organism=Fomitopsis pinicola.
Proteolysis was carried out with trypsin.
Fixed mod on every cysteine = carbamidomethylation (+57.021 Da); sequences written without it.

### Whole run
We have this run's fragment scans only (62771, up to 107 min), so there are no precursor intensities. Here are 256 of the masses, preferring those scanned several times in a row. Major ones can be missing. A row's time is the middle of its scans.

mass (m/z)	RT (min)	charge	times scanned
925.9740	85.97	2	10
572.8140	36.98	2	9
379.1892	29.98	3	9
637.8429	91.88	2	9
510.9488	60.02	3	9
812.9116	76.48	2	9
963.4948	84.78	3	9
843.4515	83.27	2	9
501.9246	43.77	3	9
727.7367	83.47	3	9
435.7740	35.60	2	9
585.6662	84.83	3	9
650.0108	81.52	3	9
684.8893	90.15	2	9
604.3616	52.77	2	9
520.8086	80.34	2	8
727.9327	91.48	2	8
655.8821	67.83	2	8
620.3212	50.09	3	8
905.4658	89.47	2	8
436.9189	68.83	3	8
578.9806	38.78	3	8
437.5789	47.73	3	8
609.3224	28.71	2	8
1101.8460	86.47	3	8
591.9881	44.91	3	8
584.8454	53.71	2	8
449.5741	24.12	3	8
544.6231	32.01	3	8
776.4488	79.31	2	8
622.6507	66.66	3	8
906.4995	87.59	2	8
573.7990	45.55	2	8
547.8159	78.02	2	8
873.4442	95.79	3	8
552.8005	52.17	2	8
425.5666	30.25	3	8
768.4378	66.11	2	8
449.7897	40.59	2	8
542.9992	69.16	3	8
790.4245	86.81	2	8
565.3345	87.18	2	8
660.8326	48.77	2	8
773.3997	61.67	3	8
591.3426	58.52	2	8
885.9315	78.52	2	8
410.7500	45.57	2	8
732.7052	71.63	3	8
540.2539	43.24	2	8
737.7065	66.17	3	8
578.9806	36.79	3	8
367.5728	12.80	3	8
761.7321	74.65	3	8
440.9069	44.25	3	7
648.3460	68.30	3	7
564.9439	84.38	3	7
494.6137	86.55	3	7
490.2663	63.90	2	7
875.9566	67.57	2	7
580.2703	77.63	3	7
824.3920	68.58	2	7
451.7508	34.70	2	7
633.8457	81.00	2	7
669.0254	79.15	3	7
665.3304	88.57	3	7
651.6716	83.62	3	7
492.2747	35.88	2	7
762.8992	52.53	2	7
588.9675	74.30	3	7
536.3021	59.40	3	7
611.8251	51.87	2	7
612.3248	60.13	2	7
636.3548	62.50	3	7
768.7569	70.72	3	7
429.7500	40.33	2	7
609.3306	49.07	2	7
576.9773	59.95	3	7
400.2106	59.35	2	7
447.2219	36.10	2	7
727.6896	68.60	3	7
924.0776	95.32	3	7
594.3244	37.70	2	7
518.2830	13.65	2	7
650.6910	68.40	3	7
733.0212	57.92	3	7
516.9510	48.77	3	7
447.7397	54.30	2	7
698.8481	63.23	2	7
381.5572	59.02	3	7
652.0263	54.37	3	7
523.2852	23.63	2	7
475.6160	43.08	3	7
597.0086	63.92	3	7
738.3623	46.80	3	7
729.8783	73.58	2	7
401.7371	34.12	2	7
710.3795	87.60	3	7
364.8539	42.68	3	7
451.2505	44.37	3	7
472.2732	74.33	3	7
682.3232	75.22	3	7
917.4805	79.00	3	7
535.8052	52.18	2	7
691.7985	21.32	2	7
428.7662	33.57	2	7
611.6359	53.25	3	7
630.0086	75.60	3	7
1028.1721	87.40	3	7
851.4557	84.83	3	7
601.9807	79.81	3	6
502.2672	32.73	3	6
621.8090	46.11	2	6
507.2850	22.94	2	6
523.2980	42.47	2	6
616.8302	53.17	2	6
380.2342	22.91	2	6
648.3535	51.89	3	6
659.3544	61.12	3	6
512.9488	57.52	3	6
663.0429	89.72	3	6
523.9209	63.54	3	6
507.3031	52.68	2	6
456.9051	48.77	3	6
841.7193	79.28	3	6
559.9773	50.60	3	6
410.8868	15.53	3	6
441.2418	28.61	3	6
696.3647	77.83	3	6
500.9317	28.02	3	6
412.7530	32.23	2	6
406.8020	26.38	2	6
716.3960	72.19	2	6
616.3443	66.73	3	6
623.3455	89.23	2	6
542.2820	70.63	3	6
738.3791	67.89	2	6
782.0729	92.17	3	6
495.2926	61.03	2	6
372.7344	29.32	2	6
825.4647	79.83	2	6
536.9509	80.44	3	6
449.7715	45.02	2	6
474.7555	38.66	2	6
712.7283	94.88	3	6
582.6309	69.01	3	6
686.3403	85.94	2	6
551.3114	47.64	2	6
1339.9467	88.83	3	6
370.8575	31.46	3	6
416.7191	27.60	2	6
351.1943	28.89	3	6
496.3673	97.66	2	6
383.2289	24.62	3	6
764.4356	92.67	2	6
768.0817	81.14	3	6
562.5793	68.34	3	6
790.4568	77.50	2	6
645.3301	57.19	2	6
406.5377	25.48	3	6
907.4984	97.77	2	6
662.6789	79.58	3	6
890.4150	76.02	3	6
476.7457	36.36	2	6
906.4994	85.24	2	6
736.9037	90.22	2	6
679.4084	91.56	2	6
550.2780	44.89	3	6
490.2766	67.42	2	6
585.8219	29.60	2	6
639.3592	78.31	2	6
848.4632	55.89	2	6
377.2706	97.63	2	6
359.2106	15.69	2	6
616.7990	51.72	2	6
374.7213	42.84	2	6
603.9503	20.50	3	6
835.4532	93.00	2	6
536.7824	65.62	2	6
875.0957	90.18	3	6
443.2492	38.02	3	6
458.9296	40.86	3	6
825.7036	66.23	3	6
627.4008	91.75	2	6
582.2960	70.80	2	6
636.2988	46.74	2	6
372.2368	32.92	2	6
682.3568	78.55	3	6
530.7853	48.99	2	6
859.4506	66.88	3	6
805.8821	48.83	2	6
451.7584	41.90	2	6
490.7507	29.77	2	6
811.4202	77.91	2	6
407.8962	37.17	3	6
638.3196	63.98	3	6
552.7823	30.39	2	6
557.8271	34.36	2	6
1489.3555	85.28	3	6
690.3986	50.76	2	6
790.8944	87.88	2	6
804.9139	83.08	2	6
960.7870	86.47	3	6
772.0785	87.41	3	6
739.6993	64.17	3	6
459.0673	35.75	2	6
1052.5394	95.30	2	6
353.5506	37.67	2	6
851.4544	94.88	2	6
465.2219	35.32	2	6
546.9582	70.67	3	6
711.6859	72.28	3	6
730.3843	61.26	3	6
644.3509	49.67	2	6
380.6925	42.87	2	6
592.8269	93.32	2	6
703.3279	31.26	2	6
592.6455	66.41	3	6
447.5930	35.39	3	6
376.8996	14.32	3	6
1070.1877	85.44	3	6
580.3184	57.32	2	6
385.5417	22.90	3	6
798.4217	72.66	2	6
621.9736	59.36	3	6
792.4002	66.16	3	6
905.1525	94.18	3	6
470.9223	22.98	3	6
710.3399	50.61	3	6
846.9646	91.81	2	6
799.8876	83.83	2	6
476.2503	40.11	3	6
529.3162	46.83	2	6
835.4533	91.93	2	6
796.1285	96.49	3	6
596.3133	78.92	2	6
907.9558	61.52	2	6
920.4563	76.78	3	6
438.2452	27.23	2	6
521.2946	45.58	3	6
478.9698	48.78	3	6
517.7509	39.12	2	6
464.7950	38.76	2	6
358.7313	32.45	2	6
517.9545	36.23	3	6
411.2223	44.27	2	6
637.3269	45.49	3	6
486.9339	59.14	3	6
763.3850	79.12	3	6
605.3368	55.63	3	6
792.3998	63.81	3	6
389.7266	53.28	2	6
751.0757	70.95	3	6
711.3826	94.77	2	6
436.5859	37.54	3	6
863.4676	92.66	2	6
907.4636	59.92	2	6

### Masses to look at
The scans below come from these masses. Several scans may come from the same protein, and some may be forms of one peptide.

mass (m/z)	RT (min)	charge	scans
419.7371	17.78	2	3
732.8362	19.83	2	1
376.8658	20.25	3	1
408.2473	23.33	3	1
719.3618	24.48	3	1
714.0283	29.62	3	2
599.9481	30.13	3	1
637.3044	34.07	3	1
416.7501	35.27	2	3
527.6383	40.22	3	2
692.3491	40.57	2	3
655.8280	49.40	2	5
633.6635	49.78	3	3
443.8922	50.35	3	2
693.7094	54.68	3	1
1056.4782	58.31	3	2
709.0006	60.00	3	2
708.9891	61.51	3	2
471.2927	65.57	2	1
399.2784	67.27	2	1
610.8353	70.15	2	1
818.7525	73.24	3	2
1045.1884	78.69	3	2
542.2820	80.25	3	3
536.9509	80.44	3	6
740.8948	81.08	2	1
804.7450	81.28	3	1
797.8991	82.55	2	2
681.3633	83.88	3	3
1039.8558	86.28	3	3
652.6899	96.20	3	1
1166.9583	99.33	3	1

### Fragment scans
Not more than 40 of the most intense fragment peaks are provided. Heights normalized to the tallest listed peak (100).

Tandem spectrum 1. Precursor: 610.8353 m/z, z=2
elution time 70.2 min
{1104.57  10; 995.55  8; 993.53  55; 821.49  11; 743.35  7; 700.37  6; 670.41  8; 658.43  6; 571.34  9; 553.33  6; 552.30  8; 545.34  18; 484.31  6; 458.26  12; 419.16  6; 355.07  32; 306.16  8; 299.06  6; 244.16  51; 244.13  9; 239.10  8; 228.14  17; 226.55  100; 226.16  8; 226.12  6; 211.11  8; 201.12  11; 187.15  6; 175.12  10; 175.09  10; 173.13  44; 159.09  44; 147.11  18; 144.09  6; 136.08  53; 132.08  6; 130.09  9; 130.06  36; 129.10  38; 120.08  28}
Putative peptide: VQGDYLGSLLR
Certainty: high
Source protein: HECT-type E3 ubiquitin transferase (FOMPIDRAFT_1035633, S8FNX7, Fomitopsis schrenkii)
Identified fragments:
{1104.57  10 (y10-NH3); 995.55  8 (unassigned); 993.53  55 (y9); 821.49  11 (y7); 743.35  7 (unassigned); 700.37  6 (unassigned); 670.41  8 (unassigned); 658.43  6 (y6); 571.34  9 (unassigned); 553.33  6 (unassigned); 552.30  8 (y10-H2O^2); 545.34  18 (y5); 484.31  6 (unassigned); 458.26  12 (unassigned); 419.16  6 (unassigned); 355.07  32 (unassigned); 306.16  8 (unassigned); 299.06  6 (unassigned); 244.16  51 (unassigned); 244.13  9 (unassigned); 239.10  8 (unassigned); 228.14  17 (b2); 226.55  100 (unassigned); 226.16  8 (unassigned); 226.12  6 (unassigned); 211.11  8 (b2-NH3); 201.12  11 (unassigned); 187.15  6 (unassigned); 175.12  10 (y1); 175.09  10 (unassigned); 173.13  44 (unassigned); 159.09  44 (unassigned); 147.11  18 (unassigned); 144.09  6 (unassigned); 136.08  53 (Imm-Y); 132.08  6 (unassigned); 130.09  9 (unassigned); 130.06  36 (unassigned); 129.10  38 (unassigned); 120.08  28 (unassigned)}

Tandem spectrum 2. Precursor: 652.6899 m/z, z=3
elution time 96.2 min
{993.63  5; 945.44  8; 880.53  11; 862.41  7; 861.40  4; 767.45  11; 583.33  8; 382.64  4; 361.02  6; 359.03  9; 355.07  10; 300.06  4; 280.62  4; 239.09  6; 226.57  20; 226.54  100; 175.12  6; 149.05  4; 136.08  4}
Putative peptide: QFVSSEDAVLLALSALHR
Certainty: fairly high
Source protein: F-box domain-containing protein (FOMPIDRAFT_1135667, S8DRB3, Fomitopsis schrenkii)
Identified fragments:
{993.63  5 (y9); 945.44  8 (b9-H2O); 880.53  11 (y8); 862.41  7 (unassigned); 861.40  4 (unassigned); 767.45  11 (y7); 583.33  8 (y5); 382.64  4 (unassigned); 361.02  6 (unassigned); 359.03  9 (unassigned); 355.07  10 (unassigned); 300.06  4 (unassigned); 280.62  4 (unassigned); 239.09  6 (unassigned); 226.57  20 (unassigned); 226.54  100 (unassigned); 175.12  6 (y1); 149.05  4 (unassigned); 136.08  4 (unassigned)}

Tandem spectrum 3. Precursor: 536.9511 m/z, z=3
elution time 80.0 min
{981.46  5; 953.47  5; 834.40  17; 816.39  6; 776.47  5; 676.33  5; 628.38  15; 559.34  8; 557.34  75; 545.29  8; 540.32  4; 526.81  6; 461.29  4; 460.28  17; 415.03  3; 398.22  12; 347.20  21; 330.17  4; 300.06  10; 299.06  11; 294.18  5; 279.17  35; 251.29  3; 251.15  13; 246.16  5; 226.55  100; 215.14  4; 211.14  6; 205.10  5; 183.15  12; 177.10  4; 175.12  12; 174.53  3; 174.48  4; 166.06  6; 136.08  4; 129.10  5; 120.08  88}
Putative peptide: LHFFMTGFAPLTAR
Certainty: high
Source protein: Tubulin beta chain (FOMPIDRAFT_1025416, S8DUQ8, Fomitopsis schrenkii)
Identified fragments:
{981.46  5 (b8); 953.47  5 (a8); 834.40  17 (b7); 816.39  6 (b7-H2O); 776.47  5 (unassigned); 676.33  5 (b5); 628.38  15 (y6); 559.34  8 (unassigned); 557.34  75 (y5); 545.29  8 (b4); 540.32  4 (unassigned); 526.81  6 (unassigned); 461.29  4 (unassigned); 460.28  17 (unassigned); 415.03  3 (unassigned); 398.22  12 (b3); 347.20  21 (y3); 330.17  4 (y3-NH3); 300.06  10 (unassigned); 299.06  11 (unassigned); 294.18  5 (unassigned); 279.17  35 (y5^2); 251.29  3 (unassigned); 251.15  13 (b2); 246.16  5 (y2); 226.55  100 (unassigned); 215.14  4 (unassigned); 211.14  6 (int. PL); 205.10  5 (int. GF); 183.15  12 (int. PL-CO); 177.10  4 (int. GF-CO); 175.12  12 (y1); 174.53  3 (unassigned); 174.48  4 (unassigned); 166.06  6 (unassigned); 136.08  4 (unassigned); 129.10  5 (unassigned); 120.08  88 (Imm-F)}

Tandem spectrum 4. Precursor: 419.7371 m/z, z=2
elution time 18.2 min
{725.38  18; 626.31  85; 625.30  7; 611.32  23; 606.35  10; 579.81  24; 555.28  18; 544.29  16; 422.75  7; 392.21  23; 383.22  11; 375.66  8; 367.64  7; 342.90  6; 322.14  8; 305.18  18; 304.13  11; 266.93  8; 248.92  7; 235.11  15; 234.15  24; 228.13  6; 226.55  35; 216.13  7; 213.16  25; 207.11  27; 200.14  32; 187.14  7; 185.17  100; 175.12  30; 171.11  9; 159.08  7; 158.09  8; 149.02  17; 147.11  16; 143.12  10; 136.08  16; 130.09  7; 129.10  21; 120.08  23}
Putative peptide: LVAYSASK
Certainty: high
Source protein: NAD-binding protein (FOMPIDRAFT_137299, S8DXV9, Fomitopsis schrenkii)
Identified fragments:
{725.38  18 (y7); 626.31  85 (y6); 625.30  7 (unassigned); 611.32  23 (unassigned); 606.35  10 (unassigned); 579.81  24 (unassigned); 555.28  18 (y5); 544.29  16 (unassigned); 422.75  7 (unassigned); 392.21  23 (y4); 383.22  11 (unassigned); 375.66  8 (unassigned); 367.64  7 (unassigned); 342.90  6 (unassigned); 322.14  8 (int. AYS); 305.18  18 (y3); 304.13  11 (int. AYS-H2O); 266.93  8 (unassigned); 248.92  7 (unassigned); 235.11  15 (int. AY); 234.15  24 (y2); 228.13  6 (unassigned); 226.55  35 (unassigned); 216.13  7 (y2-H2O); 213.16  25 (b2); 207.11  27 (int. AY-CO); 200.14  32 (unassigned); 187.14  7 (unassigned); 185.17  100 (a2); 175.12  30 (unassigned); 171.11  9 (int. VA); 159.08  7 (int. SA); 158.09  8 (unassigned); 149.02  17 (unassigned); 147.11  16 (y1); 143.12  10 (int. VA-CO); 136.08  16 (Imm-Y); 130.09  7 (y1-NH3); 129.10  21 (y1-H2O); 120.08  23 (unassigned)}

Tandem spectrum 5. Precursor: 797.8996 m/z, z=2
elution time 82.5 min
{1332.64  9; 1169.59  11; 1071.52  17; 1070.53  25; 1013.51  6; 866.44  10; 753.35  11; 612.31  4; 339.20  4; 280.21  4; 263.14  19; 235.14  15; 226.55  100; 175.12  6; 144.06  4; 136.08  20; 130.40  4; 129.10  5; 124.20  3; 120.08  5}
Putative peptide: VYYVGFIGTFSGER
Certainty: high
Source protein: PITH domain-containing protein (FOMPIDRAFT_1062149, S8DVU1, Fomitopsis schrenkii)
Identified fragments:
{1332.64  9 (y12); 1169.59  11 (y11); 1071.52  17 (unassigned); 1070.53  25 (y10); 1013.51  6 (y9); 866.44  10 (y8); 753.35  11 (y7); 612.31  4 (unassigned); 339.20  4 (unassigned); 280.21  4 (unassigned); 263.14  19 (b2); 235.14  15 (a2); 226.55  100 (unassigned); 175.12  6 (y1); 144.06  4 (unassigned); 136.08  20 (Imm-Y); 130.40  4 (unassigned); 129.10  5 (unassigned); 124.20  3 (unassigned); 120.08  5 (Imm-F)}

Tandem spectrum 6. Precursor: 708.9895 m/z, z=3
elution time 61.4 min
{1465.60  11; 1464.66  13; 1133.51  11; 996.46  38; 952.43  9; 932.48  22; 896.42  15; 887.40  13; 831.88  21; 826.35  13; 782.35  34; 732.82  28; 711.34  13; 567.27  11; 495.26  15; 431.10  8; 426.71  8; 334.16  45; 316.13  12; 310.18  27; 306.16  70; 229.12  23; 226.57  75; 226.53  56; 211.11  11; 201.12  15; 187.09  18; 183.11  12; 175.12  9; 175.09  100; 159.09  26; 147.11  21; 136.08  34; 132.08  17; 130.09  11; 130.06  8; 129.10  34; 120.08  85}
Putative peptide: FWEVVSDEHGIDTDGQYK
Certainty: high
Source protein: Tubulin beta chain (FOMPIDRAFT_1025416, S8DUQ8, Fomitopsis schrenkii)
Identified fragments:
{1465.60  11 (unassigned); 1464.66  13 (unassigned); 1133.51  11 (y10); 996.46  38 (y9); 952.43  9 (unassigned); 932.48  22 (unassigned); 896.42  15 (y16^2); 887.40  13 (y16-H2O^2); 831.88  21 (y15^2); 826.35  13 (y7); 782.35  34 (y14^2); 732.82  28 (y13^2); 711.34  13 (y6); 567.27  11 (y10^2); 495.26  15 (y4); 431.10  8 (unassigned); 426.71  8 (unassigned); 334.16  45 (b2); 316.13  12 (int. WE); 310.18  27 (y2); 306.16  70 (a2); 229.12  23 (int. EV); 226.57  75 (unassigned); 226.53  56 (unassigned); 211.11  11 (y3-NH3^2); 201.12  15 (int. EV-CO); 187.09  18 (unassigned); 183.11  12 (unassigned); 175.12  9 (unassigned); 175.09  100 (unassigned); 159.09  26 (Imm-W); 147.11  21 (y1); 136.08  34 (Imm-Y); 132.08  17 (unassigned); 130.09  11 (y1-NH3); 130.06  8 (unassigned); 129.10  34 (y1-H2O); 120.08  85 (Imm-F)}

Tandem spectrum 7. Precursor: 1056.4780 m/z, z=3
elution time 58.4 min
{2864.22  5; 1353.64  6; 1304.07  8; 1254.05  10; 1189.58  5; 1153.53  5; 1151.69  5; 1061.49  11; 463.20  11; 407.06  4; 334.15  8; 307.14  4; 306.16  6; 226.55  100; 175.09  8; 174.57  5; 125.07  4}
Against scan 6, this peptide measures about 1042.47 Da heavier. Shared peaks include scan 6's b2. Moved by the same mass, divided by the ion's charge: scan 6's y1 to 1189.58 (y10 here), y13^2 to 1254.05 (y22^2 here).
Putative peptide: FWEVVSDEHGIDTDGQYKGTNDEQLER
Certainty: low
Source protein: Tubulin beta chain (FOMPIDRAFT_1025416, S8DUQ8, Fomitopsis schrenkii), if the peptide is right
Identified fragments:
{2864.22  5 (unassigned); 1353.64  6 (unassigned); 1304.07  8 (unassigned); 1254.05  10 (y22^2); 1189.58  5 (y10); 1153.53  5 (unassigned); 1151.69  5 (unassigned); 1061.49  11 (y9); 463.20  11 (b3); 407.06  4 (unassigned); 334.15  8 (b2); 307.14  4 (unassigned); 306.16  6 (a2); 226.55  100 (unassigned); 175.09  8 (unassigned); 174.57  5 (unassigned); 125.07  4 (unassigned)}

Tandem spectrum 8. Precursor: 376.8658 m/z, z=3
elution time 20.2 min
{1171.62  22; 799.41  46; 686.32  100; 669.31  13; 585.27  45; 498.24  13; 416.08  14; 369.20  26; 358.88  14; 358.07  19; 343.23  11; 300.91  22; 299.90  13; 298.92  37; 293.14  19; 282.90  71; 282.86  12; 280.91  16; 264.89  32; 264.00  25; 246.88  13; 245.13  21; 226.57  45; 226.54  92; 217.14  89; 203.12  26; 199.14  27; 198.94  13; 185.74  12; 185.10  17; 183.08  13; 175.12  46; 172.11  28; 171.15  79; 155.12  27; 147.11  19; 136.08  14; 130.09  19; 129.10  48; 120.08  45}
Putative peptide: VVMLTSEGHR
Certainty: high
Source protein: NAD-binding protein (FOMPIDRAFT_139326, S8EUB9, Fomitopsis schrenkii)
Identified fragments:
{1171.62  22 (unassigned); 799.41  46 (y7); 686.32  100 (y6); 669.31  13 (unassigned); 585.27  45 (y5); 498.24  13 (unassigned); 416.08  14 (unassigned); 369.20  26 (y3); 358.88  14 (unassigned); 358.07  19 (unassigned); 343.23  11 (unassigned); 300.91  22 (unassigned); 299.90  13 (unassigned); 298.92  37 (unassigned); 293.14  19 (y5^2); 282.90  71 (unassigned); 282.86  12 (unassigned); 280.91  16 (unassigned); 264.89  32 (unassigned); 264.00  25 (unassigned); 246.88  13 (unassigned); 245.13  21 (unassigned); 226.57  45 (unassigned); 226.54  92 (unassigned); 217.14  89 (unassigned); 203.12  26 (unassigned); 199.14  27 (b2); 198.94  13 (unassigned); 185.74  12 (unassigned); 185.10  17 (y3^2); 183.08  13 (unassigned); 175.12  46 (y1); 172.11  28 (unassigned); 171.15  79 (a2); 155.12  27 (unassigned); 147.11  19 (unassigned); 136.08  14 (unassigned); 130.09  19 (unassigned); 129.10  48 (unassigned); 120.08  45 (unassigned)}

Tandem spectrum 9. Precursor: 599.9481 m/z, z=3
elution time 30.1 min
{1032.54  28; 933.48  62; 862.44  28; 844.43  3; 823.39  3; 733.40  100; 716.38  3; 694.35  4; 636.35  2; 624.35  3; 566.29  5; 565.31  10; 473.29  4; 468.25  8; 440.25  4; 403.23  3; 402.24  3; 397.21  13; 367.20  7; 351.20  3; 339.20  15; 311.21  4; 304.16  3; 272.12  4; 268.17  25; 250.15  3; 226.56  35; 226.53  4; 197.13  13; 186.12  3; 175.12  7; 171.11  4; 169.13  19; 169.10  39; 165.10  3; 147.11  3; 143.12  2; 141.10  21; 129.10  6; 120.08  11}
Putative peptide: FQKPDETEEQYVER
Certainty: fairly high
Source protein: HECT-type E3 ubiquitin transferase (FOMPIDRAFT_1035633, S8FNX7, Fomitopsis schrenkii)
Identified fragments:
{1032.54  28 (unassigned); 933.48  62 (unassigned); 862.44  28 (unassigned); 844.43  3 (unassigned); 823.39  3 (y6); 733.40  100 (unassigned); 716.38  3 (unassigned); 694.35  4 (y5); 636.35  2 (unassigned); 624.35  3 (unassigned); 566.29  5 (y4); 565.31  10 (unassigned); 473.29  4 (unassigned); 468.25  8 (unassigned); 440.25  4 (unassigned); 403.23  3 (y3); 402.24  3 (unassigned); 397.21  13 (unassigned); 367.20  7 (unassigned); 351.20  3 (unassigned); 339.20  15 (unassigned); 311.21  4 (unassigned); 304.16  3 (y2); 272.12  4 (unassigned); 268.17  25 (unassigned); 250.15  3 (unassigned); 226.56  35 (unassigned); 226.53  4 (unassigned); 197.13  13 (unassigned); 186.12  3 (unassigned); 175.12  7 (y1); 171.11  4 (unassigned); 169.13  19 (unassigned); 169.10  39 (unassigned); 165.10  3 (unassigned); 147.11  3 (unassigned); 143.12  2 (unassigned); 141.10  21 (unassigned); 129.10  6 (unassigned); 120.08  11 (Imm-F)}

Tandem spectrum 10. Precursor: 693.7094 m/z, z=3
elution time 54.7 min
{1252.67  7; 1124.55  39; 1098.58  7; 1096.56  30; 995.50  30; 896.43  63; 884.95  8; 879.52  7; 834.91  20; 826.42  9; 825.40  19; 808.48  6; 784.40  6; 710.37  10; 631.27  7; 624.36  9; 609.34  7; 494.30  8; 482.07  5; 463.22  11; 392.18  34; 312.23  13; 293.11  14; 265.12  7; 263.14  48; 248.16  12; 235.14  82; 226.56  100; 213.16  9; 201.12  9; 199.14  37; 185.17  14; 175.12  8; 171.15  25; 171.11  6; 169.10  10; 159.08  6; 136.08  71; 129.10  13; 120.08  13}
Putative peptide: VVIVTGGNSGVGCAAIQHLAR
Certainty: high
Source protein: NAD-binding protein (FOMPIDRAFT_139326, S8EUB9, Fomitopsis schrenkii)
Identified fragments:
{1252.67  7 (y12); 1124.55  39 (unassigned); 1098.58  7 (unassigned); 1096.56  30 (y10); 995.50  30 (unassigned); 896.43  63 (unassigned); 884.95  8 (unassigned); 879.52  7 (y8); 834.91  20 (y17^2); 826.42  9 (unassigned); 825.40  19 (unassigned); 808.48  6 (y7); 784.40  6 (y16^2); 710.37  10 (unassigned); 631.27  7 (unassigned); 624.36  9 (y5); 609.34  7 (unassigned); 494.30  8 (unassigned); 482.07  5 (unassigned); 463.22  11 (unassigned); 392.18  34 (unassigned); 312.23  13 (b3); 293.11  14 (unassigned); 265.12  7 (unassigned); 263.14  48 (unassigned); 248.16  12 (unassigned); 235.14  82 (unassigned); 226.56  100 (unassigned); 213.16  9 (unassigned); 201.12  9 (unassigned); 199.14  37 (b2); 185.17  14 (unassigned); 175.12  8 (y1); 171.15  25 (a2); 171.11  6 (unassigned); 169.10  10 (unassigned); 159.08  6 (unassigned); 136.08  71 (unassigned); 129.10  13 (unassigned); 120.08  13 (unassigned)}
Probable second peptide in the scan: VYEVADTDFVTK (2+), giving 248.16 = y2; 263.14 = b2; 392.18 = b3; 494.30 = y4; 710.37 = y6; 825.40 = y7; 896.43 = y8; 1124.55 = y10

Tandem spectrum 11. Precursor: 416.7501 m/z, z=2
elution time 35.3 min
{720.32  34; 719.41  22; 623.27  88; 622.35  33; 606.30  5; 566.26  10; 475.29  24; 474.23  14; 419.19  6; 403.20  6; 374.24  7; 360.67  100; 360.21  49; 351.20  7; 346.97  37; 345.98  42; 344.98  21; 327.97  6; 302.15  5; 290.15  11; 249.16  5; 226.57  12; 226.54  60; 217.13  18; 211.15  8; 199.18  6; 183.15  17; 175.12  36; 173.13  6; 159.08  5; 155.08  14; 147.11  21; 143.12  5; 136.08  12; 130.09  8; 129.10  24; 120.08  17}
Putative peptide: IPFTGAVK
Certainty: high
Source protein: PITH domain-containing protein (FOMPIDRAFT_1062149, S8DVU1, Fomitopsis schrenkii)
Identified fragments:
{720.32  34 (unassigned); 719.41  22 (y7); 623.27  88 (unassigned); 622.35  33 (y6); 606.30  5 (unassigned); 566.26  10 (unassigned); 475.29  24 (y5); 474.23  14 (int. PFTGA); 419.19  6 (unassigned); 403.20  6 (unassigned); 374.24  7 (y4); 360.67  100 (unassigned); 360.21  49 (y7^2); 351.20  7 (y7-H2O^2); 346.97  37 (unassigned); 345.98  42 (unassigned); 344.98  21 (unassigned); 327.97  6 (unassigned); 302.15  5 (unassigned); 290.15  11 (unassigned); 249.16  5 (unassigned); 226.57  12 (unassigned); 226.54  60 (unassigned); 217.13  18 (unassigned); 211.15  8 (b2); 199.18  6 (unassigned); 183.15  17 (a2); 175.12  36 (unassigned); 173.13  6 (unassigned); 159.08  5 (unassigned); 155.08  14 (unassigned); 147.11  21 (y1); 143.12  5 (unassigned); 136.08  12 (unassigned); 130.09  8 (y1-NH3); 129.10  24 (y1-H2O); 120.08  17 (Imm-F)}

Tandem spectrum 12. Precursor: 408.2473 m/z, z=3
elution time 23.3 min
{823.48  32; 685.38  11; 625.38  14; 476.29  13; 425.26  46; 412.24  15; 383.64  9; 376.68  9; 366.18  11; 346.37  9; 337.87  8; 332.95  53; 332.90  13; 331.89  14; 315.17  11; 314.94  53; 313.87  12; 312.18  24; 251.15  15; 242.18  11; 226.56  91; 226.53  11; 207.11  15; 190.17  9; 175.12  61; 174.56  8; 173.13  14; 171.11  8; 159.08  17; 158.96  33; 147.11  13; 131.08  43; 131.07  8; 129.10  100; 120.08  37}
Putative peptide: SALKPTSILHR
Certainty: high
Source protein: HECT-type E3 ubiquitin transferase (FOMPIDRAFT_1035633, S8FNX7, Fomitopsis schrenkii)
Identified fragments:
{823.48  32 (y7); 685.38  11 (b7); 625.38  14 (y5); 476.29  13 (y8^2); 425.26  46 (y3); 412.24  15 (y7^2); 383.64  9 (unassigned); 376.68  9 (unassigned); 366.18  11 (unassigned); 346.37  9 (unassigned); 337.87  8 (unassigned); 332.95  53 (unassigned); 332.90  13 (unassigned); 331.89  14 (unassigned); 315.17  11 (unassigned); 314.94  53 (unassigned); 313.87  12 (unassigned); 312.18  24 (y2); 251.15  15 (unassigned); 242.18  11 (unassigned); 226.56  91 (unassigned); 226.53  11 (unassigned); 207.11  15 (unassigned); 190.17  9 (unassigned); 175.12  61 (y1); 174.56  8 (unassigned); 173.13  14 (unassigned); 171.11  8 (unassigned); 159.08  17 (b2); 158.96  33 (unassigned); 147.11  13 (unassigned); 131.08  43 (a2); 131.07  8 (unassigned); 129.10  100 (unassigned); 120.08  37 (unassigned)}

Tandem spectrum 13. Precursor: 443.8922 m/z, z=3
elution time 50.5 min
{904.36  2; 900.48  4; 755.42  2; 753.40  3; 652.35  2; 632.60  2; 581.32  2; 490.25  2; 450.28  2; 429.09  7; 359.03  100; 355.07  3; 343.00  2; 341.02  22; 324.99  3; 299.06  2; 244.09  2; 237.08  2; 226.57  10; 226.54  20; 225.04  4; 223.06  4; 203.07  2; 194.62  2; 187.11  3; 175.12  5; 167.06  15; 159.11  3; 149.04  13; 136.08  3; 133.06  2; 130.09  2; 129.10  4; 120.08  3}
Putative peptide: VSDQFTAMFKR
Certainty: fairly high
Source protein: Tubulin beta chain (FOMPIDRAFT_1025416, S8DUQ8, Fomitopsis schrenkii)
Identified fragments:
{904.36  2 (unassigned); 900.48  4 (y7); 755.42  2 (unassigned); 753.40  3 (y6); 652.35  2 (y5); 632.60  2 (unassigned); 581.32  2 (y4); 490.25  2 (unassigned); 450.28  2 (y3); 429.09  7 (unassigned); 359.03  100 (unassigned); 355.07  3 (unassigned); 343.00  2 (unassigned); 341.02  22 (unassigned); 324.99  3 (unassigned); 299.06  2 (unassigned); 244.09  2 (unassigned); 237.08  2 (unassigned); 226.57  10 (unassigned); 226.54  20 (unassigned); 225.04  4 (unassigned); 223.06  4 (unassigned); 203.07  2 (unassigned); 194.62  2 (unassigned); 187.11  3 (b2); 175.12  5 (y1); 167.06  15 (unassigned); 159.11  3 (a2); 149.04  13 (unassigned); 136.08  3 (unassigned); 133.06  2 (unassigned); 130.09  2 (unassigned); 129.10  4 (unassigned); 120.08  3 (Imm-F)}

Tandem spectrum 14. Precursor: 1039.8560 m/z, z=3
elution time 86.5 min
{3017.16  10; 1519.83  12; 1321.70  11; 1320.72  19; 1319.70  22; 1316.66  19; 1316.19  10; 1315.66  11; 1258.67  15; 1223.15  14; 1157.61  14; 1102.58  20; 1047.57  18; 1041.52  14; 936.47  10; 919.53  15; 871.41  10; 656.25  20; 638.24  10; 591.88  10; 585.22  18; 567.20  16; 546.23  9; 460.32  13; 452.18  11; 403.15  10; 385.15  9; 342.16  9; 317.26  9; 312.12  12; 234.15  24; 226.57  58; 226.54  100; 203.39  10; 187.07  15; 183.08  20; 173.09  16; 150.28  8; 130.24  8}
Putative peptide: EAEGTDALQGFQITHSLGGGTGAGMGTLLISK
Certainty: low
Source protein: Tubulin beta chain (FOMPIDRAFT_1025416, S8DUQ8, Fomitopsis schrenkii), if the peptide is right
Identified fragments:
{3017.16  10 (unassigned); 1519.83  12 (y17); 1321.70  11 (unassigned); 1320.72  19 (unassigned); 1319.70  22 (y15); 1316.66  19 (unassigned); 1316.19  10 (unassigned); 1315.66  11 (y27^2); 1258.67  15 (unassigned); 1223.15  14 (unassigned); 1157.61  14 (y24-NH3^2); 1102.58  20 (unassigned); 1047.57  18 (y11); 1041.52  14 (unassigned); 936.47  10 (unassigned); 919.53  15 (y9); 871.41  10 (unassigned); 656.25  20 (b7-H2O); 638.24  10 (unassigned); 591.88  10 (unassigned); 585.22  18 (b6-H2O); 567.20  16 (unassigned); 546.23  9 (unassigned); 460.32  13 (y4); 452.18  11 (unassigned); 403.15  10 (int. EGTD); 385.15  9 (unassigned); 342.16  9 (unassigned); 317.26  9 (unassigned); 312.12  12 (b3-H2O); 234.15  24 (y2); 226.57  58 (unassigned); 226.54  100 (unassigned); 203.39  10 (unassigned); 187.07  15 (unassigned); 183.08  20 (b2-H2O); 173.09  16 (a2); 150.28  8 (unassigned); 130.24  8 (unassigned)}

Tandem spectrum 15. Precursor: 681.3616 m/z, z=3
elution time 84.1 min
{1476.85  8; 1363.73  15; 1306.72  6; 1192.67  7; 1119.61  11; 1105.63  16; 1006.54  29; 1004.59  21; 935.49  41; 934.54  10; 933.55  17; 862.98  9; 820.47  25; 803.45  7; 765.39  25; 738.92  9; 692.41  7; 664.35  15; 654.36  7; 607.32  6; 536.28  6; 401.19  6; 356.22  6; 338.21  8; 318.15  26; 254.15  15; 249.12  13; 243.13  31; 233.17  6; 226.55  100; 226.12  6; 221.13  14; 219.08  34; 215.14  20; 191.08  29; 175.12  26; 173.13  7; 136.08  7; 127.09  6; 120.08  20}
Putative peptide: M(+15.99)AVTFLGNSTAIQELFKR
Certainty: high
Source protein: Tubulin beta chain (FOMPIDRAFT_1025416, S8DUQ8, Fomitopsis schrenkii)
Identified fragments:
{1476.85  8 (unassigned); 1363.73  15 (y12); 1306.72  6 (y11); 1192.67  7 (y10); 1119.61  11 (unassigned); 1105.63  16 (y9); 1006.54  29 (unassigned); 1004.59  21 (y8); 935.49  41 (unassigned); 934.54  10 (unassigned); 933.55  17 (y7); 862.98  9 (y15^2); 820.47  25 (y6); 803.45  7 (y6-NH3); 765.39  25 (unassigned); 738.92  9 (y13^2); 692.41  7 (y5); 664.35  15 (unassigned); 654.36  7 (unassigned); 607.32  6 (unassigned); 536.28  6 (unassigned); 401.19  6 (b4-H2O); 356.22  6 (unassigned); 338.21  8 (unassigned); 318.15  26 (b3); 254.15  15 (b3-CH4SO); 249.12  13 (int. TF); 243.13  31 (unassigned); 233.17  6 (unassigned); 226.55  100 (unassigned); 226.12  6 (unassigned); 221.13  14 (int. TF-CO); 219.08  34 (b2); 215.14  20 (unassigned); 191.08  29 (a2); 175.12  26 (y1); 173.13  7 (unassigned); 136.08  7 (unassigned); 127.09  6 (unassigned); 120.08  20 (Imm-F)}
Probable second peptide in the scan: ELLAGLTGAFVDR (2+), giving 243.13 = b2; 356.22 = b3; 536.28 = y4; 607.32 = y5; 664.35 = y6; 765.39 = y7; 935.49 = y9; 1006.54 = y10; 1119.61 = y11

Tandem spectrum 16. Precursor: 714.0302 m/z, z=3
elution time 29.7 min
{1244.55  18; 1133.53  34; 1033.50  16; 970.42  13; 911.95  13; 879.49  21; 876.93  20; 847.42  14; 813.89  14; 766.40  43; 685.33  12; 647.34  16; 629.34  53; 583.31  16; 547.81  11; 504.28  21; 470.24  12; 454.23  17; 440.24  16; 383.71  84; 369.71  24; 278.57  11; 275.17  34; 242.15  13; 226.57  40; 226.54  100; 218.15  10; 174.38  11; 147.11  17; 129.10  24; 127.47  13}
Putative peptide: MREIVHLQTGQCGNQIGAK
Certainty: high
Source protein: Tubulin beta chain (FOMPIDRAFT_1025416, S8DUQ8, Fomitopsis schrenkii)
Identified fragments:
{1244.55  18 (y12-NH3); 1133.53  34 (y11); 1033.50  16 (unassigned); 970.42  13 (unassigned); 911.95  13 (unassigned); 879.49  21 (b7); 876.93  20 (b15^2); 847.42  14 (y8); 813.89  14 (unassigned); 766.40  43 (b6); 685.33  12 (unassigned); 647.34  16 (b11^2); 629.34  53 (b5); 583.31  16 (b10^2); 547.81  11 (unassigned); 504.28  21 (b8^2); 470.24  12 (unassigned); 454.23  17 (unassigned); 440.24  16 (b7^2); 383.71  84 (b6^2); 369.71  24 (unassigned); 278.57  11 (unassigned); 275.17  34 (y3); 242.15  13 (int. LQ); 226.57  40 (unassigned); 226.54  100 (unassigned); 218.15  10 (y2); 174.38  11 (unassigned); 147.11  17 (y1); 129.10  24 (y1-H2O); 127.47  13 (unassigned)}

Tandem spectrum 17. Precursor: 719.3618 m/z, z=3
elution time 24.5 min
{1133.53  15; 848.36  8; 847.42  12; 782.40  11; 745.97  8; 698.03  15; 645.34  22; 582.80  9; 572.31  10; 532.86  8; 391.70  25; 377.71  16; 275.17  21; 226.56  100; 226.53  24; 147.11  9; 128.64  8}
Compared with scan 16, this peptide measures about 15.99 Da heavier. Shared peaks include that scan's y1, y3, y8 and y11. Moved by the same mass, divided by the ion's charge: that scan's b5 to 645.34, b6 to 782.40, b6^2 to 391.70.
Putative peptide: M(+15.99)REIVHLQTGQCGNQIGAK
Certainty: fairly high
Source protein: Tubulin beta chain (FOMPIDRAFT_1025416, S8DUQ8, Fomitopsis schrenkii)
Identified fragments:
{1133.53  15 (y11); 848.36  8 (unassigned); 847.42  12 (y8); 782.40  11 (b6); 745.97  8 (unassigned); 698.03  15 (precursor-CH4SO^3); 645.34  22 (b5); 582.80  9 (b10-NH3^2); 572.31  10 (unassigned); 532.86  8 (unassigned); 391.70  25 (b6^2); 377.71  16 (unassigned); 275.17  21 (y3); 226.56  100 (unassigned); 226.53  24 (unassigned); 147.11  9 (y1); 128.64  8 (unassigned)}

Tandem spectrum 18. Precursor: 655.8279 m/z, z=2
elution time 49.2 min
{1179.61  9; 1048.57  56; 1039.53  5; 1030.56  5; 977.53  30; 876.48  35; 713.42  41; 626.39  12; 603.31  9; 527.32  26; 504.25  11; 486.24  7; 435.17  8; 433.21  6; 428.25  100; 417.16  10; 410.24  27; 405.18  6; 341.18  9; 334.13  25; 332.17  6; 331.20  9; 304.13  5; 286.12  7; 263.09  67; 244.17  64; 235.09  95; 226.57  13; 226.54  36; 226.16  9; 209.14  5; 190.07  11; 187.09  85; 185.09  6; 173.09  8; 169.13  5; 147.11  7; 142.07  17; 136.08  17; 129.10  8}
Putative peptide: MMATYSVVPSPK
Certainty: high
Source protein: Tubulin beta chain (FOMPIDRAFT_1025416, S8DUQ8, Fomitopsis schrenkii)
Identified fragments:
{1179.61  9 (y11); 1048.57  56 (y10); 1039.53  5 (unassigned); 1030.56  5 (y10-H2O); 977.53  30 (y9); 876.48  35 (y8); 713.42  41 (y7); 626.39  12 (y6); 603.31  9 (unassigned); 527.32  26 (y5); 504.25  11 (unassigned); 486.24  7 (unassigned); 435.17  8 (b4); 433.21  6 (unassigned); 428.25  100 (y4); 417.16  10 (b4-H2O); 410.24  27 (y4-H2O); 405.18  6 (unassigned); 341.18  9 (unassigned); 334.13  25 (b3); 332.17  6 (unassigned); 331.20  9 (y3); 304.13  5 (int. MAT); 286.12  7 (int. MAT-H2O); 263.09  67 (b2); 244.17  64 (y2); 235.09  95 (a2); 226.57  13 (unassigned); 226.54  36 (unassigned); 226.16  9 (y2-H2O); 209.14  5 (unassigned); 190.07  11 (unassigned); 187.09  85 (unassigned); 185.09  6 (int. PS); 173.09  8 (int. AT); 169.13  5 (unassigned); 147.11  7 (y1); 142.07  17 (unassigned); 136.08  17 (Imm-Y); 129.10  8 (y1-H2O)}

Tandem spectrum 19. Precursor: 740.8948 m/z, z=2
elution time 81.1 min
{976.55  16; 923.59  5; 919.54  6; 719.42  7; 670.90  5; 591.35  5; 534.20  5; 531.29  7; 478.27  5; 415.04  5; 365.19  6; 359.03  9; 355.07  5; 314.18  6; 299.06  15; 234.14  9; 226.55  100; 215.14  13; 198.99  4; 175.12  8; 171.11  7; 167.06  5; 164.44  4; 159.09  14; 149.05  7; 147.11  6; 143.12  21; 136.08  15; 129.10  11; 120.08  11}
Putative peptide: GLGGGYGSIGAILMSK
Certainty: high
Source protein: HECT-type E3 ubiquitin transferase (FOMPIDRAFT_1035633, S8FNX7, Fomitopsis schrenkii)
Identified fragments:
{976.55  16 (y10); 923.59  5 (unassigned); 919.54  6 (y9); 719.42  7 (y7); 670.90  5 (unassigned); 591.35  5 (y5); 534.20  5 (unassigned); 531.29  7 (unassigned); 478.27  5 (y4); 415.04  5 (unassigned); 365.19  6 (y3); 359.03  9 (unassigned); 355.07  5 (unassigned); 314.18  6 (unassigned); 299.06  15 (unassigned); 234.14  9 (y2); 226.55  100 (unassigned); 215.14  13 (unassigned); 198.99  4 (unassigned); 175.12  8 (unassigned); 171.11  7 (b2); 167.06  5 (unassigned); 164.44  4 (unassigned); 159.09  14 (unassigned); 149.05  7 (unassigned); 147.11  6 (y1); 143.12  21 (a2); 136.08  15 (Imm-Y); 129.10  11 (y1-H2O); 120.08  11 (unassigned)}

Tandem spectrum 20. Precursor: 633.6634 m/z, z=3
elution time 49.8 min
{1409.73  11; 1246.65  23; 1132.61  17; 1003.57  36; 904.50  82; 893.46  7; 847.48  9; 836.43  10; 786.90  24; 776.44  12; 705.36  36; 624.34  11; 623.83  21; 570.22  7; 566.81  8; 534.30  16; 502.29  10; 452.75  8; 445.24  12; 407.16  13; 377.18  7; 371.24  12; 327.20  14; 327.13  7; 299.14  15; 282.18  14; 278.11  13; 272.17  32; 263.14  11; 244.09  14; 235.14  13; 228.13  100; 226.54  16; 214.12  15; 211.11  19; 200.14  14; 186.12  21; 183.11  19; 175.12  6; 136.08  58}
Putative peptide: INVYYNEVGANKYVPR
Certainty: high
Source protein: Tubulin beta chain (FOMPIDRAFT_1025416, S8DUQ8, Fomitopsis schrenkii)
Identified fragments:
{1409.73  11 (y12); 1246.65  23 (y11); 1132.61  17 (y10); 1003.57  36 (y9); 904.50  82 (y8); 893.46  7 (y15^2); 847.48  9 (y7); 836.43  10 (y14^2); 786.90  24 (y13^2); 776.44  12 (y6); 705.36  36 (y12^2); 624.34  11 (unassigned); 623.83  21 (y11^2); 570.22  7 (int. YYNE); 566.81  8 (y10^2); 534.30  16 (y4); 502.29  10 (y9^2); 452.75  8 (y8^2); 445.24  12 (unassigned); 407.16  13 (int. YNE); 377.18  7 (int. NVY); 371.24  12 (y3); 327.20  14 (b3); 327.13  7 (int. YY); 299.14  15 (int. YY-CO); 282.18  14 (unassigned); 278.11  13 (int. YN); 272.17  32 (y2); 263.14  11 (int. VY); 244.09  14 (int. NE); 235.14  13 (int. VY-CO); 228.13  100 (b2); 226.54  16 (unassigned); 214.12  15 (int. NV); 211.11  19 (b2-NH3); 200.14  14 (a2); 186.12  21 (y3^2); 183.11  19 (unassigned); 175.12  6 (y1); 136.08  58 (Imm-Y)}

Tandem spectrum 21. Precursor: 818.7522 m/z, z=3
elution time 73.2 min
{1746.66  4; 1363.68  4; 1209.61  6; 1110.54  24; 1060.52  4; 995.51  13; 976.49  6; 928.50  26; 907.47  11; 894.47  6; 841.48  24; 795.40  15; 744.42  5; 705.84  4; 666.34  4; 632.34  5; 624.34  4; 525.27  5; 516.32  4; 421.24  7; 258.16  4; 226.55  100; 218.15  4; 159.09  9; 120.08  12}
Putative peptide: LGTLHAWQSFGDNVSPDIQAVAK
Certainty: fairly high
Source protein: HECT-type E3 ubiquitin transferase (FOMPIDRAFT_1035633, S8FNX7, Fomitopsis schrenkii)
Identified fragments:
{1746.66  4 (unassigned); 1363.68  4 (unassigned); 1209.61  6 (unassigned); 1110.54  24 (b21-NH3^2); 1060.52  4 (b20-H2O^2); 995.51  13 (unassigned); 976.49  6 (b9-H2O); 928.50  26 (unassigned); 907.47  11 (b8); 894.47  6 (unassigned); 841.48  24 (y8); 795.40  15 (unassigned); 744.42  5 (y7); 705.84  4 (unassigned); 666.34  4 (unassigned); 632.34  5 (unassigned); 624.34  4 (int. PDIQAV); 525.27  5 (int. PDIQA); 516.32  4 (y5); 421.24  7 (y8^2); 258.16  4 (unassigned); 226.55  100 (unassigned); 218.15  4 (y2); 159.09  9 (Imm-W); 120.08  12 (Imm-F)}

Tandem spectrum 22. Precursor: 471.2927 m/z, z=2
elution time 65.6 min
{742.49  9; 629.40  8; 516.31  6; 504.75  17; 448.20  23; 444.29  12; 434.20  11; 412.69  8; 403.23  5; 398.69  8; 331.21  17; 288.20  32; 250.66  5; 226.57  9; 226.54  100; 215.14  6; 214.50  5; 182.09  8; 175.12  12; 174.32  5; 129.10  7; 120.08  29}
Putative peptide: QALLLDLR
Certainty: high
Source protein: Aminoglycoside phosphotransferase domain-containing protein (DAEQUDRAFT_724539, A0A165RUB2, Daedalea quercina)
Identified fragments:
{742.49  9 (unassigned); 629.40  8 (y5); 516.31  6 (y4); 504.75  17 (unassigned); 448.20  23 (unassigned); 444.29  12 (unassigned); 434.20  11 (unassigned); 412.69  8 (unassigned); 403.23  5 (y3); 398.69  8 (unassigned); 331.21  17 (unassigned); 288.20  32 (y2); 250.66  5 (unassigned); 226.57  9 (unassigned); 226.54  100 (unassigned); 215.14  6 (unassigned); 214.50  5 (unassigned); 182.09  8 (b2-H2O); 175.12  12 (y1); 174.32  5 (unassigned); 129.10  7 (unassigned); 120.08  29 (unassigned)}

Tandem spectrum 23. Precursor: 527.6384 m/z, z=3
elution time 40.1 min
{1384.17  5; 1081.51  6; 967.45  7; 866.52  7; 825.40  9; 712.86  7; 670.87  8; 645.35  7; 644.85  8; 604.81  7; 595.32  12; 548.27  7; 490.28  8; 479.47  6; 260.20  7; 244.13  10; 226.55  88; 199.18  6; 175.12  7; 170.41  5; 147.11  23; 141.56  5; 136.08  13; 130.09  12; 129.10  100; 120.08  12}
Putative peptide: not identified

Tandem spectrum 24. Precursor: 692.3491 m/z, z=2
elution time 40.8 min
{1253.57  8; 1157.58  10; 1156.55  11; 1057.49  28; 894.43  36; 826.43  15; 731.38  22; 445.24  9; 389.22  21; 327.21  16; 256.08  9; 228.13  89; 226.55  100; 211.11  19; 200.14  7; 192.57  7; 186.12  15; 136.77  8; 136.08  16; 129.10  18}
Against scan 20, the neutral mass is about 515.28 Da lighter. Recurring here: that scan's b2 and b3. Moved by the same mass: that scan's y8 to 389.22 (y4 here), y11 to 731.38 (y7 here), y12 to 894.43 (y8 here).
Putative peptide: INVYYNEVGANK
Certainty: fairly high
Source protein: Tubulin beta chain (FOMPIDRAFT_1025416, S8DUQ8, Fomitopsis schrenkii)
Identified fragments:
{1253.57  8 (y11-NH3); 1157.58  10 (unassigned); 1156.55  11 (y10); 1057.49  28 (y9); 894.43  36 (y8); 826.43  15 (unassigned); 731.38  22 (y7); 445.24  9 (unassigned); 389.22  21 (y4); 327.21  16 (b3); 256.08  9 (unassigned); 228.13  89 (b2); 226.55  100 (unassigned); 211.11  19 (b2-NH3); 200.14  7 (a2); 192.57  7 (unassigned); 186.12  15 (unassigned); 136.77  8 (unassigned); 136.08  16 (Imm-Y); 129.10  18 (y1-H2O)}

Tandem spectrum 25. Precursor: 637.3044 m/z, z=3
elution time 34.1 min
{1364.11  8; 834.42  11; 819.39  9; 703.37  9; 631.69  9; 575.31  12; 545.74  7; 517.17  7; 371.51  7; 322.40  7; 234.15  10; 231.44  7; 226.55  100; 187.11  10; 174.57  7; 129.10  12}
Putative peptide: VSM(+15.99)KEVEEQMQNVQSK
Certainty: fairly high
Source protein: Tubulin beta chain (FOMPIDRAFT_1025416, S8DUQ8, Fomitopsis schrenkii)
Identified fragments:
{1364.11  8 (unassigned); 834.42  11 (y7); 819.39  9 (b7); 703.37  9 (y6); 631.69  9 (unassigned); 575.31  12 (y5); 545.74  7 (unassigned); 517.17  7 (unassigned); 371.51  7 (unassigned); 322.40  7 (unassigned); 234.15  10 (y2); 231.44  7 (unassigned); 226.55  100 (unassigned); 187.11  10 (b2); 174.57  7 (unassigned); 129.10  12 (y1-H2O)}

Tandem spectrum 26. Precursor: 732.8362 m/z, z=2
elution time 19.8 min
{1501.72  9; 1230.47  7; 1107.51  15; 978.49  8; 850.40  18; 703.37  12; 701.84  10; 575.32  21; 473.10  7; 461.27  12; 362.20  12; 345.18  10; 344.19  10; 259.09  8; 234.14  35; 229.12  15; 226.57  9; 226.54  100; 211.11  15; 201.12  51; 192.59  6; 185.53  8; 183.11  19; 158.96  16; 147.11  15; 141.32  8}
Compared with scan 25, the neutral mass is about 445.23 Da lighter. Shared peaks include scan 25's y2, y5 and y6.
Putative peptide: EVEEQM(+15.99)QNVQSK
Certainty: high
Source protein: Tubulin beta chain (FOMPIDRAFT_1025416, S8DUQ8, Fomitopsis schrenkii)
Identified fragments:
{1501.72  9 (unassigned); 1230.47  7 (unassigned); 1107.51  15 (y9); 978.49  8 (unassigned); 850.40  18 (y7); 703.37  12 (y6); 701.84  10 (unassigned); 575.32  21 (y5); 473.10  7 (unassigned); 461.27  12 (y4); 362.20  12 (y3); 345.18  10 (y3-NH3); 344.19  10 (y3-H2O); 259.09  8 (int. EE); 234.14  35 (y2); 229.12  15 (b2); 226.57  9 (unassigned); 226.54  100 (unassigned); 211.11  15 (b2-H2O); 201.12  51 (a2); 192.59  6 (unassigned); 185.53  8 (unassigned); 183.11  19 (unassigned); 158.96  16 (unassigned); 147.11  15 (y1); 141.32  8 (unassigned)}

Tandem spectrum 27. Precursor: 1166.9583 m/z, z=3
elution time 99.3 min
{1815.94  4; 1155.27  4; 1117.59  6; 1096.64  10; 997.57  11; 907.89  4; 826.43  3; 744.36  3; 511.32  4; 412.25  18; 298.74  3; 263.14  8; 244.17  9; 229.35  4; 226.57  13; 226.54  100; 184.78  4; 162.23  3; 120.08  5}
Putative peptide: ELEDKFLELGPDTVIGFVAETVVGATTGVVPAPK
Certainty: low
Source protein: HECT-type E3 ubiquitin transferase (FOMPIDRAFT_1035633, S8FNX7, Fomitopsis schrenkii), if the peptide is right
Identified fragments:
{1815.94  4 (unassigned); 1155.27  4 (unassigned); 1117.59  6 (b9); 1096.64  10 (y12); 997.57  11 (y11); 907.89  4 (unassigned); 826.43  3 (unassigned); 744.36  3 (b13^2); 511.32  4 (y5); 412.25  18 (y4); 298.74  3 (unassigned); 263.14  8 (unassigned); 244.17  9 (y2); 229.35  4 (unassigned); 226.57  13 (unassigned); 226.54  100 (unassigned); 184.78  4 (unassigned); 162.23  3 (unassigned); 120.08  5 (Imm-F)}

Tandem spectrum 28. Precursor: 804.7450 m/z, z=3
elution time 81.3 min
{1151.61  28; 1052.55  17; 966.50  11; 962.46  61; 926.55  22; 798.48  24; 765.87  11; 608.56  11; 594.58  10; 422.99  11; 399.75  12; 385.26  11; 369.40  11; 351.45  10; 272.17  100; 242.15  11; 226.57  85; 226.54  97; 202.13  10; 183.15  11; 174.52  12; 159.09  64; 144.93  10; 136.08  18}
Putative peptide: KAGLEPGNGEVVWLPLDYSDPR
Certainty: low
Source protein: NAD-binding protein (FOMPIDRAFT_139326, S8EUB9, Fomitopsis schrenkii), if the peptide is right
Identified fragments:
{1151.61  28 (b12); 1052.55  17 (b11); 966.50  11 (unassigned); 962.46  61 (y8); 926.55  22 (unassigned); 798.48  24 (unassigned); 765.87  11 (unassigned); 608.56  11 (unassigned); 594.58  10 (unassigned); 422.99  11 (unassigned); 399.75  12 (unassigned); 385.26  11 (unassigned); 369.40  11 (unassigned); 351.45  10 (unassigned); 272.17  100 (y2); 242.15  11 (int. AGL); 226.57  85 (unassigned); 226.54  97 (unassigned); 202.13  10 (unassigned); 183.15  11 (unassigned); 174.52  12 (unassigned); 159.09  64 (Imm-W); 144.93  10 (unassigned); 136.08  18 (Imm-Y)}

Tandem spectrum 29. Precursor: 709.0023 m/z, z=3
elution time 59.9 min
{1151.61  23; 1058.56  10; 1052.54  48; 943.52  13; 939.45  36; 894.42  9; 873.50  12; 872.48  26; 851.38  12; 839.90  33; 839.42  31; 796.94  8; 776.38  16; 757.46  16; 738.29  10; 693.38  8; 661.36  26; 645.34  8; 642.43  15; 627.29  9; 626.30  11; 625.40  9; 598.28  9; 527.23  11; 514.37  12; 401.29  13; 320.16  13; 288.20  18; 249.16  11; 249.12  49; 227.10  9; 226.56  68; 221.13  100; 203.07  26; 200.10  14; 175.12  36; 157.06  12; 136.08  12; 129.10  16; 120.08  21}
Putative peptide: SDEDKYIESDADDQLIIR
Certainty: high
Source protein: PITH domain-containing protein (FOMPIDRAFT_1062149, S8DVU1, Fomitopsis schrenkii)
Identified fragments:
{1151.61  23 (unassigned); 1058.56  10 (y9); 1052.54  48 (unassigned); 943.52  13 (y8); 939.45  36 (unassigned); 894.42  9 (unassigned); 873.50  12 (unassigned); 872.48  26 (y7); 851.38  12 (b7); 839.90  33 (unassigned); 839.42  31 (unassigned); 796.94  8 (unassigned); 776.38  16 (unassigned); 757.46  16 (y6); 738.29  10 (b6); 693.38  8 (unassigned); 661.36  26 (unassigned); 645.34  8 (unassigned); 642.43  15 (y5); 627.29  9 (unassigned); 626.30  11 (unassigned); 625.40  9 (y5-NH3); 598.28  9 (unassigned); 527.23  11 (unassigned); 514.37  12 (y4); 401.29  13 (y3); 320.16  13 (unassigned); 288.20  18 (y2); 249.16  11 (unassigned); 249.12  49 (unassigned); 227.10  9 (unassigned); 226.56  68 (unassigned); 221.13  100 (unassigned); 203.07  26 (b2); 200.10  14 (unassigned); 175.12  36 (y1); 157.06  12 (unassigned); 136.08  12 (Imm-Y); 129.10  16 (unassigned); 120.08  21 (unassigned)}

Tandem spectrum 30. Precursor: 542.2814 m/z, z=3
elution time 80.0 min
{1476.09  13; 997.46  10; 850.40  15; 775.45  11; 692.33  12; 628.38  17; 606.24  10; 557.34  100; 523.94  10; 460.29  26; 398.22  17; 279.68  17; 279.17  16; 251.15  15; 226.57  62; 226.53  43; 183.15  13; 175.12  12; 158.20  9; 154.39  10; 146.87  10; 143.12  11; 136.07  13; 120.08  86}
Compared with scan 3, this peptide measures about 15.99 Da heavier. Recurring here: scan 3's b2, b3, y1, y5, y5^2 and y6. Moved by the same mass: scan 3's b5 to 692.33, b7 to 850.40, b8 to 997.46.
Putative peptide: LHFFM(+15.99)TGFAPLTAR
Certainty: high
Source protein: Tubulin beta chain (FOMPIDRAFT_1025416, S8DUQ8, Fomitopsis schrenkii)
Identified fragments:
{1476.09  13 (unassigned); 997.46  10 (b8); 850.40  15 (b7); 775.45  11 (y7); 692.33  12 (b5); 628.38  17 (y6); 606.24  10 (unassigned); 557.34  100 (y5); 523.94  10 (unassigned); 460.29  26 (y4); 398.22  17 (b3); 279.68  17 (unassigned); 279.17  16 (y5^2); 251.15  15 (b2); 226.57  62 (unassigned); 226.53  43 (unassigned); 183.15  13 (unassigned); 175.12  12 (y1); 158.20  9 (unassigned); 154.39  10 (unassigned); 146.87  10 (unassigned); 143.12  11 (unassigned); 136.07  13 (unassigned); 120.08  86 (Imm-F)}

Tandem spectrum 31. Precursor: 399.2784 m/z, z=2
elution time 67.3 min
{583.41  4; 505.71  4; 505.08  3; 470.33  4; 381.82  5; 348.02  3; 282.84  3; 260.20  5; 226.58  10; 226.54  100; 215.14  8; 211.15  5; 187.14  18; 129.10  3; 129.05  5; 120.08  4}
Putative peptide: TLLPLLK
Certainty: fairly high
Source protein: NAD-binding protein (FOMPIDRAFT_139326, S8EUB9, Fomitopsis schrenkii)
Identified fragments:
{583.41  4 (y5); 505.71  4 (unassigned); 505.08  3 (unassigned); 470.33  4 (y4); 381.82  5 (unassigned); 348.02  3 (unassigned); 282.84  3 (unassigned); 260.20  5 (y2); 226.58  10 (unassigned); 226.54  100 (unassigned); 215.14  8 (b2); 211.15  5 (unassigned); 187.14  18 (a2); 129.10  3 (y1-H2O); 129.05  5 (unassigned); 120.08  4 (unassigned)}

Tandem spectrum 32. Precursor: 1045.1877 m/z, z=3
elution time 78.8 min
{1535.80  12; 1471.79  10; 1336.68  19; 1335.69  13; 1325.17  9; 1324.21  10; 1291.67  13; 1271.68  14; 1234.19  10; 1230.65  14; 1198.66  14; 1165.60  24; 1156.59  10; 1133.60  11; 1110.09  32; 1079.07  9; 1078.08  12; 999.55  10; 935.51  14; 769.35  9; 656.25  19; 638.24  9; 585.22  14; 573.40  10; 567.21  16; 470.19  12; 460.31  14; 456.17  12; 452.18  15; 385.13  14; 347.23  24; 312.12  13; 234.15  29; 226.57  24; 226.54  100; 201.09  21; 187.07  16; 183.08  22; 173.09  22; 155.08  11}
Putative peptide: EAEGTDALQGFQITHSLGGGTGAGM(+15.99)GTLLISK
Certainty: fairly high
Source protein: Tubulin beta chain (FOMPIDRAFT_1025416, S8DUQ8, Fomitopsis schrenkii)
Identified fragments:
{1535.80  12 (y17); 1471.79  10 (unassigned); 1336.68  19 (y15 M+1); 1335.69  13 (y15); 1325.17  9 (unassigned); 1324.21  10 (unassigned); 1291.67  13 (unassigned); 1271.68  14 (unassigned); 1234.19  10 (unassigned); 1230.65  14 (y25^2); 1198.66  14 (unassigned); 1165.60  24 (y24-NH3^2); 1156.59  10 (unassigned); 1133.60  11 (unassigned); 1110.09  32 (y23^2); 1079.07  9 (unassigned); 1078.08  12 (unassigned); 999.55  10 (unassigned); 935.51  14 (y9); 769.35  9 (unassigned); 656.25  19 (b7-H2O); 638.24  9 (unassigned); 585.22  14 (b6-H2O); 573.40  10 (y5); 567.21  16 (unassigned); 470.19  12 (b5-H2O); 460.31  14 (y4); 456.17  12 (unassigned); 452.18  15 (unassigned); 385.13  14 (unassigned); 347.23  24 (y3); 312.12  13 (b3-H2O); 234.15  29 (y2); 226.57  24 (unassigned); 226.54  100 (unassigned); 201.09  21 (b2); 187.07  16 (int. EG); 183.08  22 (b2-H2O); 173.09  22 (a2); 155.08  11 (unassigned)}

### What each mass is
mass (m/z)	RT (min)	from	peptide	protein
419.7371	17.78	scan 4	LVAYSASK	NAD-binding protein (S8DXV9)
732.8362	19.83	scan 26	EVEEQM(+15.99)QNVQSK	Tubulin beta chain (S8DUQ8)
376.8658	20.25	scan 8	VVMLTSEGHR	NAD-binding protein (S8EUB9)
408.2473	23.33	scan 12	SALKPTSILHR	HECT-type E3 ubiquitin transferase (S8FNX7)
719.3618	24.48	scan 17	M(+15.99)REIVHLQTGQCGNQIGAK	Tubulin beta chain (S8DUQ8)
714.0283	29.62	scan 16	MREIVHLQTGQCGNQIGAK	Tubulin beta chain (S8DUQ8)
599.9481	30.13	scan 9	FQKPDETEEQYVER	HECT-type E3 ubiquitin transferase (S8FNX7)
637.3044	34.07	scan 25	VSM(+15.99)KEVEEQMQNVQSK	Tubulin beta chain (S8DUQ8)
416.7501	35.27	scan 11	IPFTGAVK	PITH domain-containing protein (S8DVU1)
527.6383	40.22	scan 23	unknown	-
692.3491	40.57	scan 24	INVYYNEVGANK	Tubulin beta chain (S8DUQ8)
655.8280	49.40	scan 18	MMATYSVVPSPK	Tubulin beta chain (S8DUQ8)
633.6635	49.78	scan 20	INVYYNEVGANKYVPR	Tubulin beta chain (S8DUQ8)
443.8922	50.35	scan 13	VSDQFTAMFKR	Tubulin beta chain (S8DUQ8)
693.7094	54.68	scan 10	VVIVTGGNSGVGCAAIQHLAR	NAD-binding protein (S8EUB9)
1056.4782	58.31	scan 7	FWEVVSDEHGIDTDGQYKGTNDEQLER (uncertain)	Tubulin beta chain (S8DUQ8), if the peptide is right
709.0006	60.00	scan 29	SDEDKYIESDADDQLIIR	PITH domain-containing protein (S8DVU1)
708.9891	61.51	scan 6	FWEVVSDEHGIDTDGQYK	Tubulin beta chain (S8DUQ8)
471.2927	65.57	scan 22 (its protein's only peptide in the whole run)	QALLLDLR	Aminoglycoside phosphotransferase domain-containing protein (A0A165RUB2) (rests on one peptide)
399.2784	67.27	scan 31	TLLPLLK	NAD-binding protein (S8EUB9)
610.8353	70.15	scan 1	VQGDYLGSLLR	HECT-type E3 ubiquitin transferase (S8FNX7)
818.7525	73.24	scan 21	LGTLHAWQSFGDNVSPDIQAVAK	HECT-type E3 ubiquitin transferase (S8FNX7)
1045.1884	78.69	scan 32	EAEGTDALQGFQITHSLGGGTGAGM(+15.99)GTLLISK	Tubulin beta chain (S8DUQ8)
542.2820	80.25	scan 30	LHFFM(+15.99)TGFAPLTAR	Tubulin beta chain (S8DUQ8)
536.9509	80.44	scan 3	LHFFMTGFAPLTAR	Tubulin beta chain (S8DUQ8)
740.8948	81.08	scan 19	GLGGGYGSIGAILMSK	HECT-type E3 ubiquitin transferase (S8FNX7)
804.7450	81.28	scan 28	KAGLEPGNGEVVWLPLDYSDPR (uncertain)	NAD-binding protein (S8EUB9), if the peptide is right
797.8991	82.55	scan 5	VYYVGFIGTFSGER	PITH domain-containing protein (S8DVU1)
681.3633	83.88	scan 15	M(+15.99)AVTFLGNSTAIQELFKR	Tubulin beta chain (S8DUQ8)
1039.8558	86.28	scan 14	EAEGTDALQGFQITHSLGGGTGAGMGTLLISK (uncertain)	Tubulin beta chain (S8DUQ8), if the peptide is right
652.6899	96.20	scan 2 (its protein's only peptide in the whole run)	QFVSSEDAVLLALSALHR	F-box domain-containing protein (S8DRB3) (rests on one peptide)
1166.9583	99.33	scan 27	ELEDKFLELGPDTVIGFVAETVVGATTGVVPAPK (uncertain)	HECT-type E3 ubiquitin transferase (S8FNX7), if the peptide is right

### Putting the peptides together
- Scans 1, 9, 12, 19 and 21: 5 peptides of HECT-type E3 ubiquitin transferase (FOMPIDRAFT_1035633, S8FNX7, Fomitopsis schrenkii). These scans cover residues 16-26, 190-203, 269-307 and 354-364 of its 2352 residues. Scan 27 may belong here too.
- Scans 3, 6, 13, 15, 16, 17, 18, 20, 24, 25, 26, 30 and 32: 11 peptides of Tubulin beta chain (FOMPIDRAFT_1025416, S8DUQ8, Fomitopsis schrenkii). These scans cover residues 1-37, 47-62, 123-154, 163-174, 263-276, 321-336 and 363-391 of its 445 residues. Scans 7 and 14 may belong here too.
- Scans 5, 11 and 29: 3 peptides of PITH domain-containing protein (FOMPIDRAFT_1062149, S8DVU1, Fomitopsis schrenkii). These scans cover residues 60-85 and 165-178 of its 208 residues.
- Scans 8, 10 and 31: 3 peptides of NAD-binding protein (FOMPIDRAFT_139326, S8EUB9, Fomitopsis schrenkii). These scans cover residues 21-41, 140-146 and 158-167 of its 324 residues. Scan 28 may belong here too.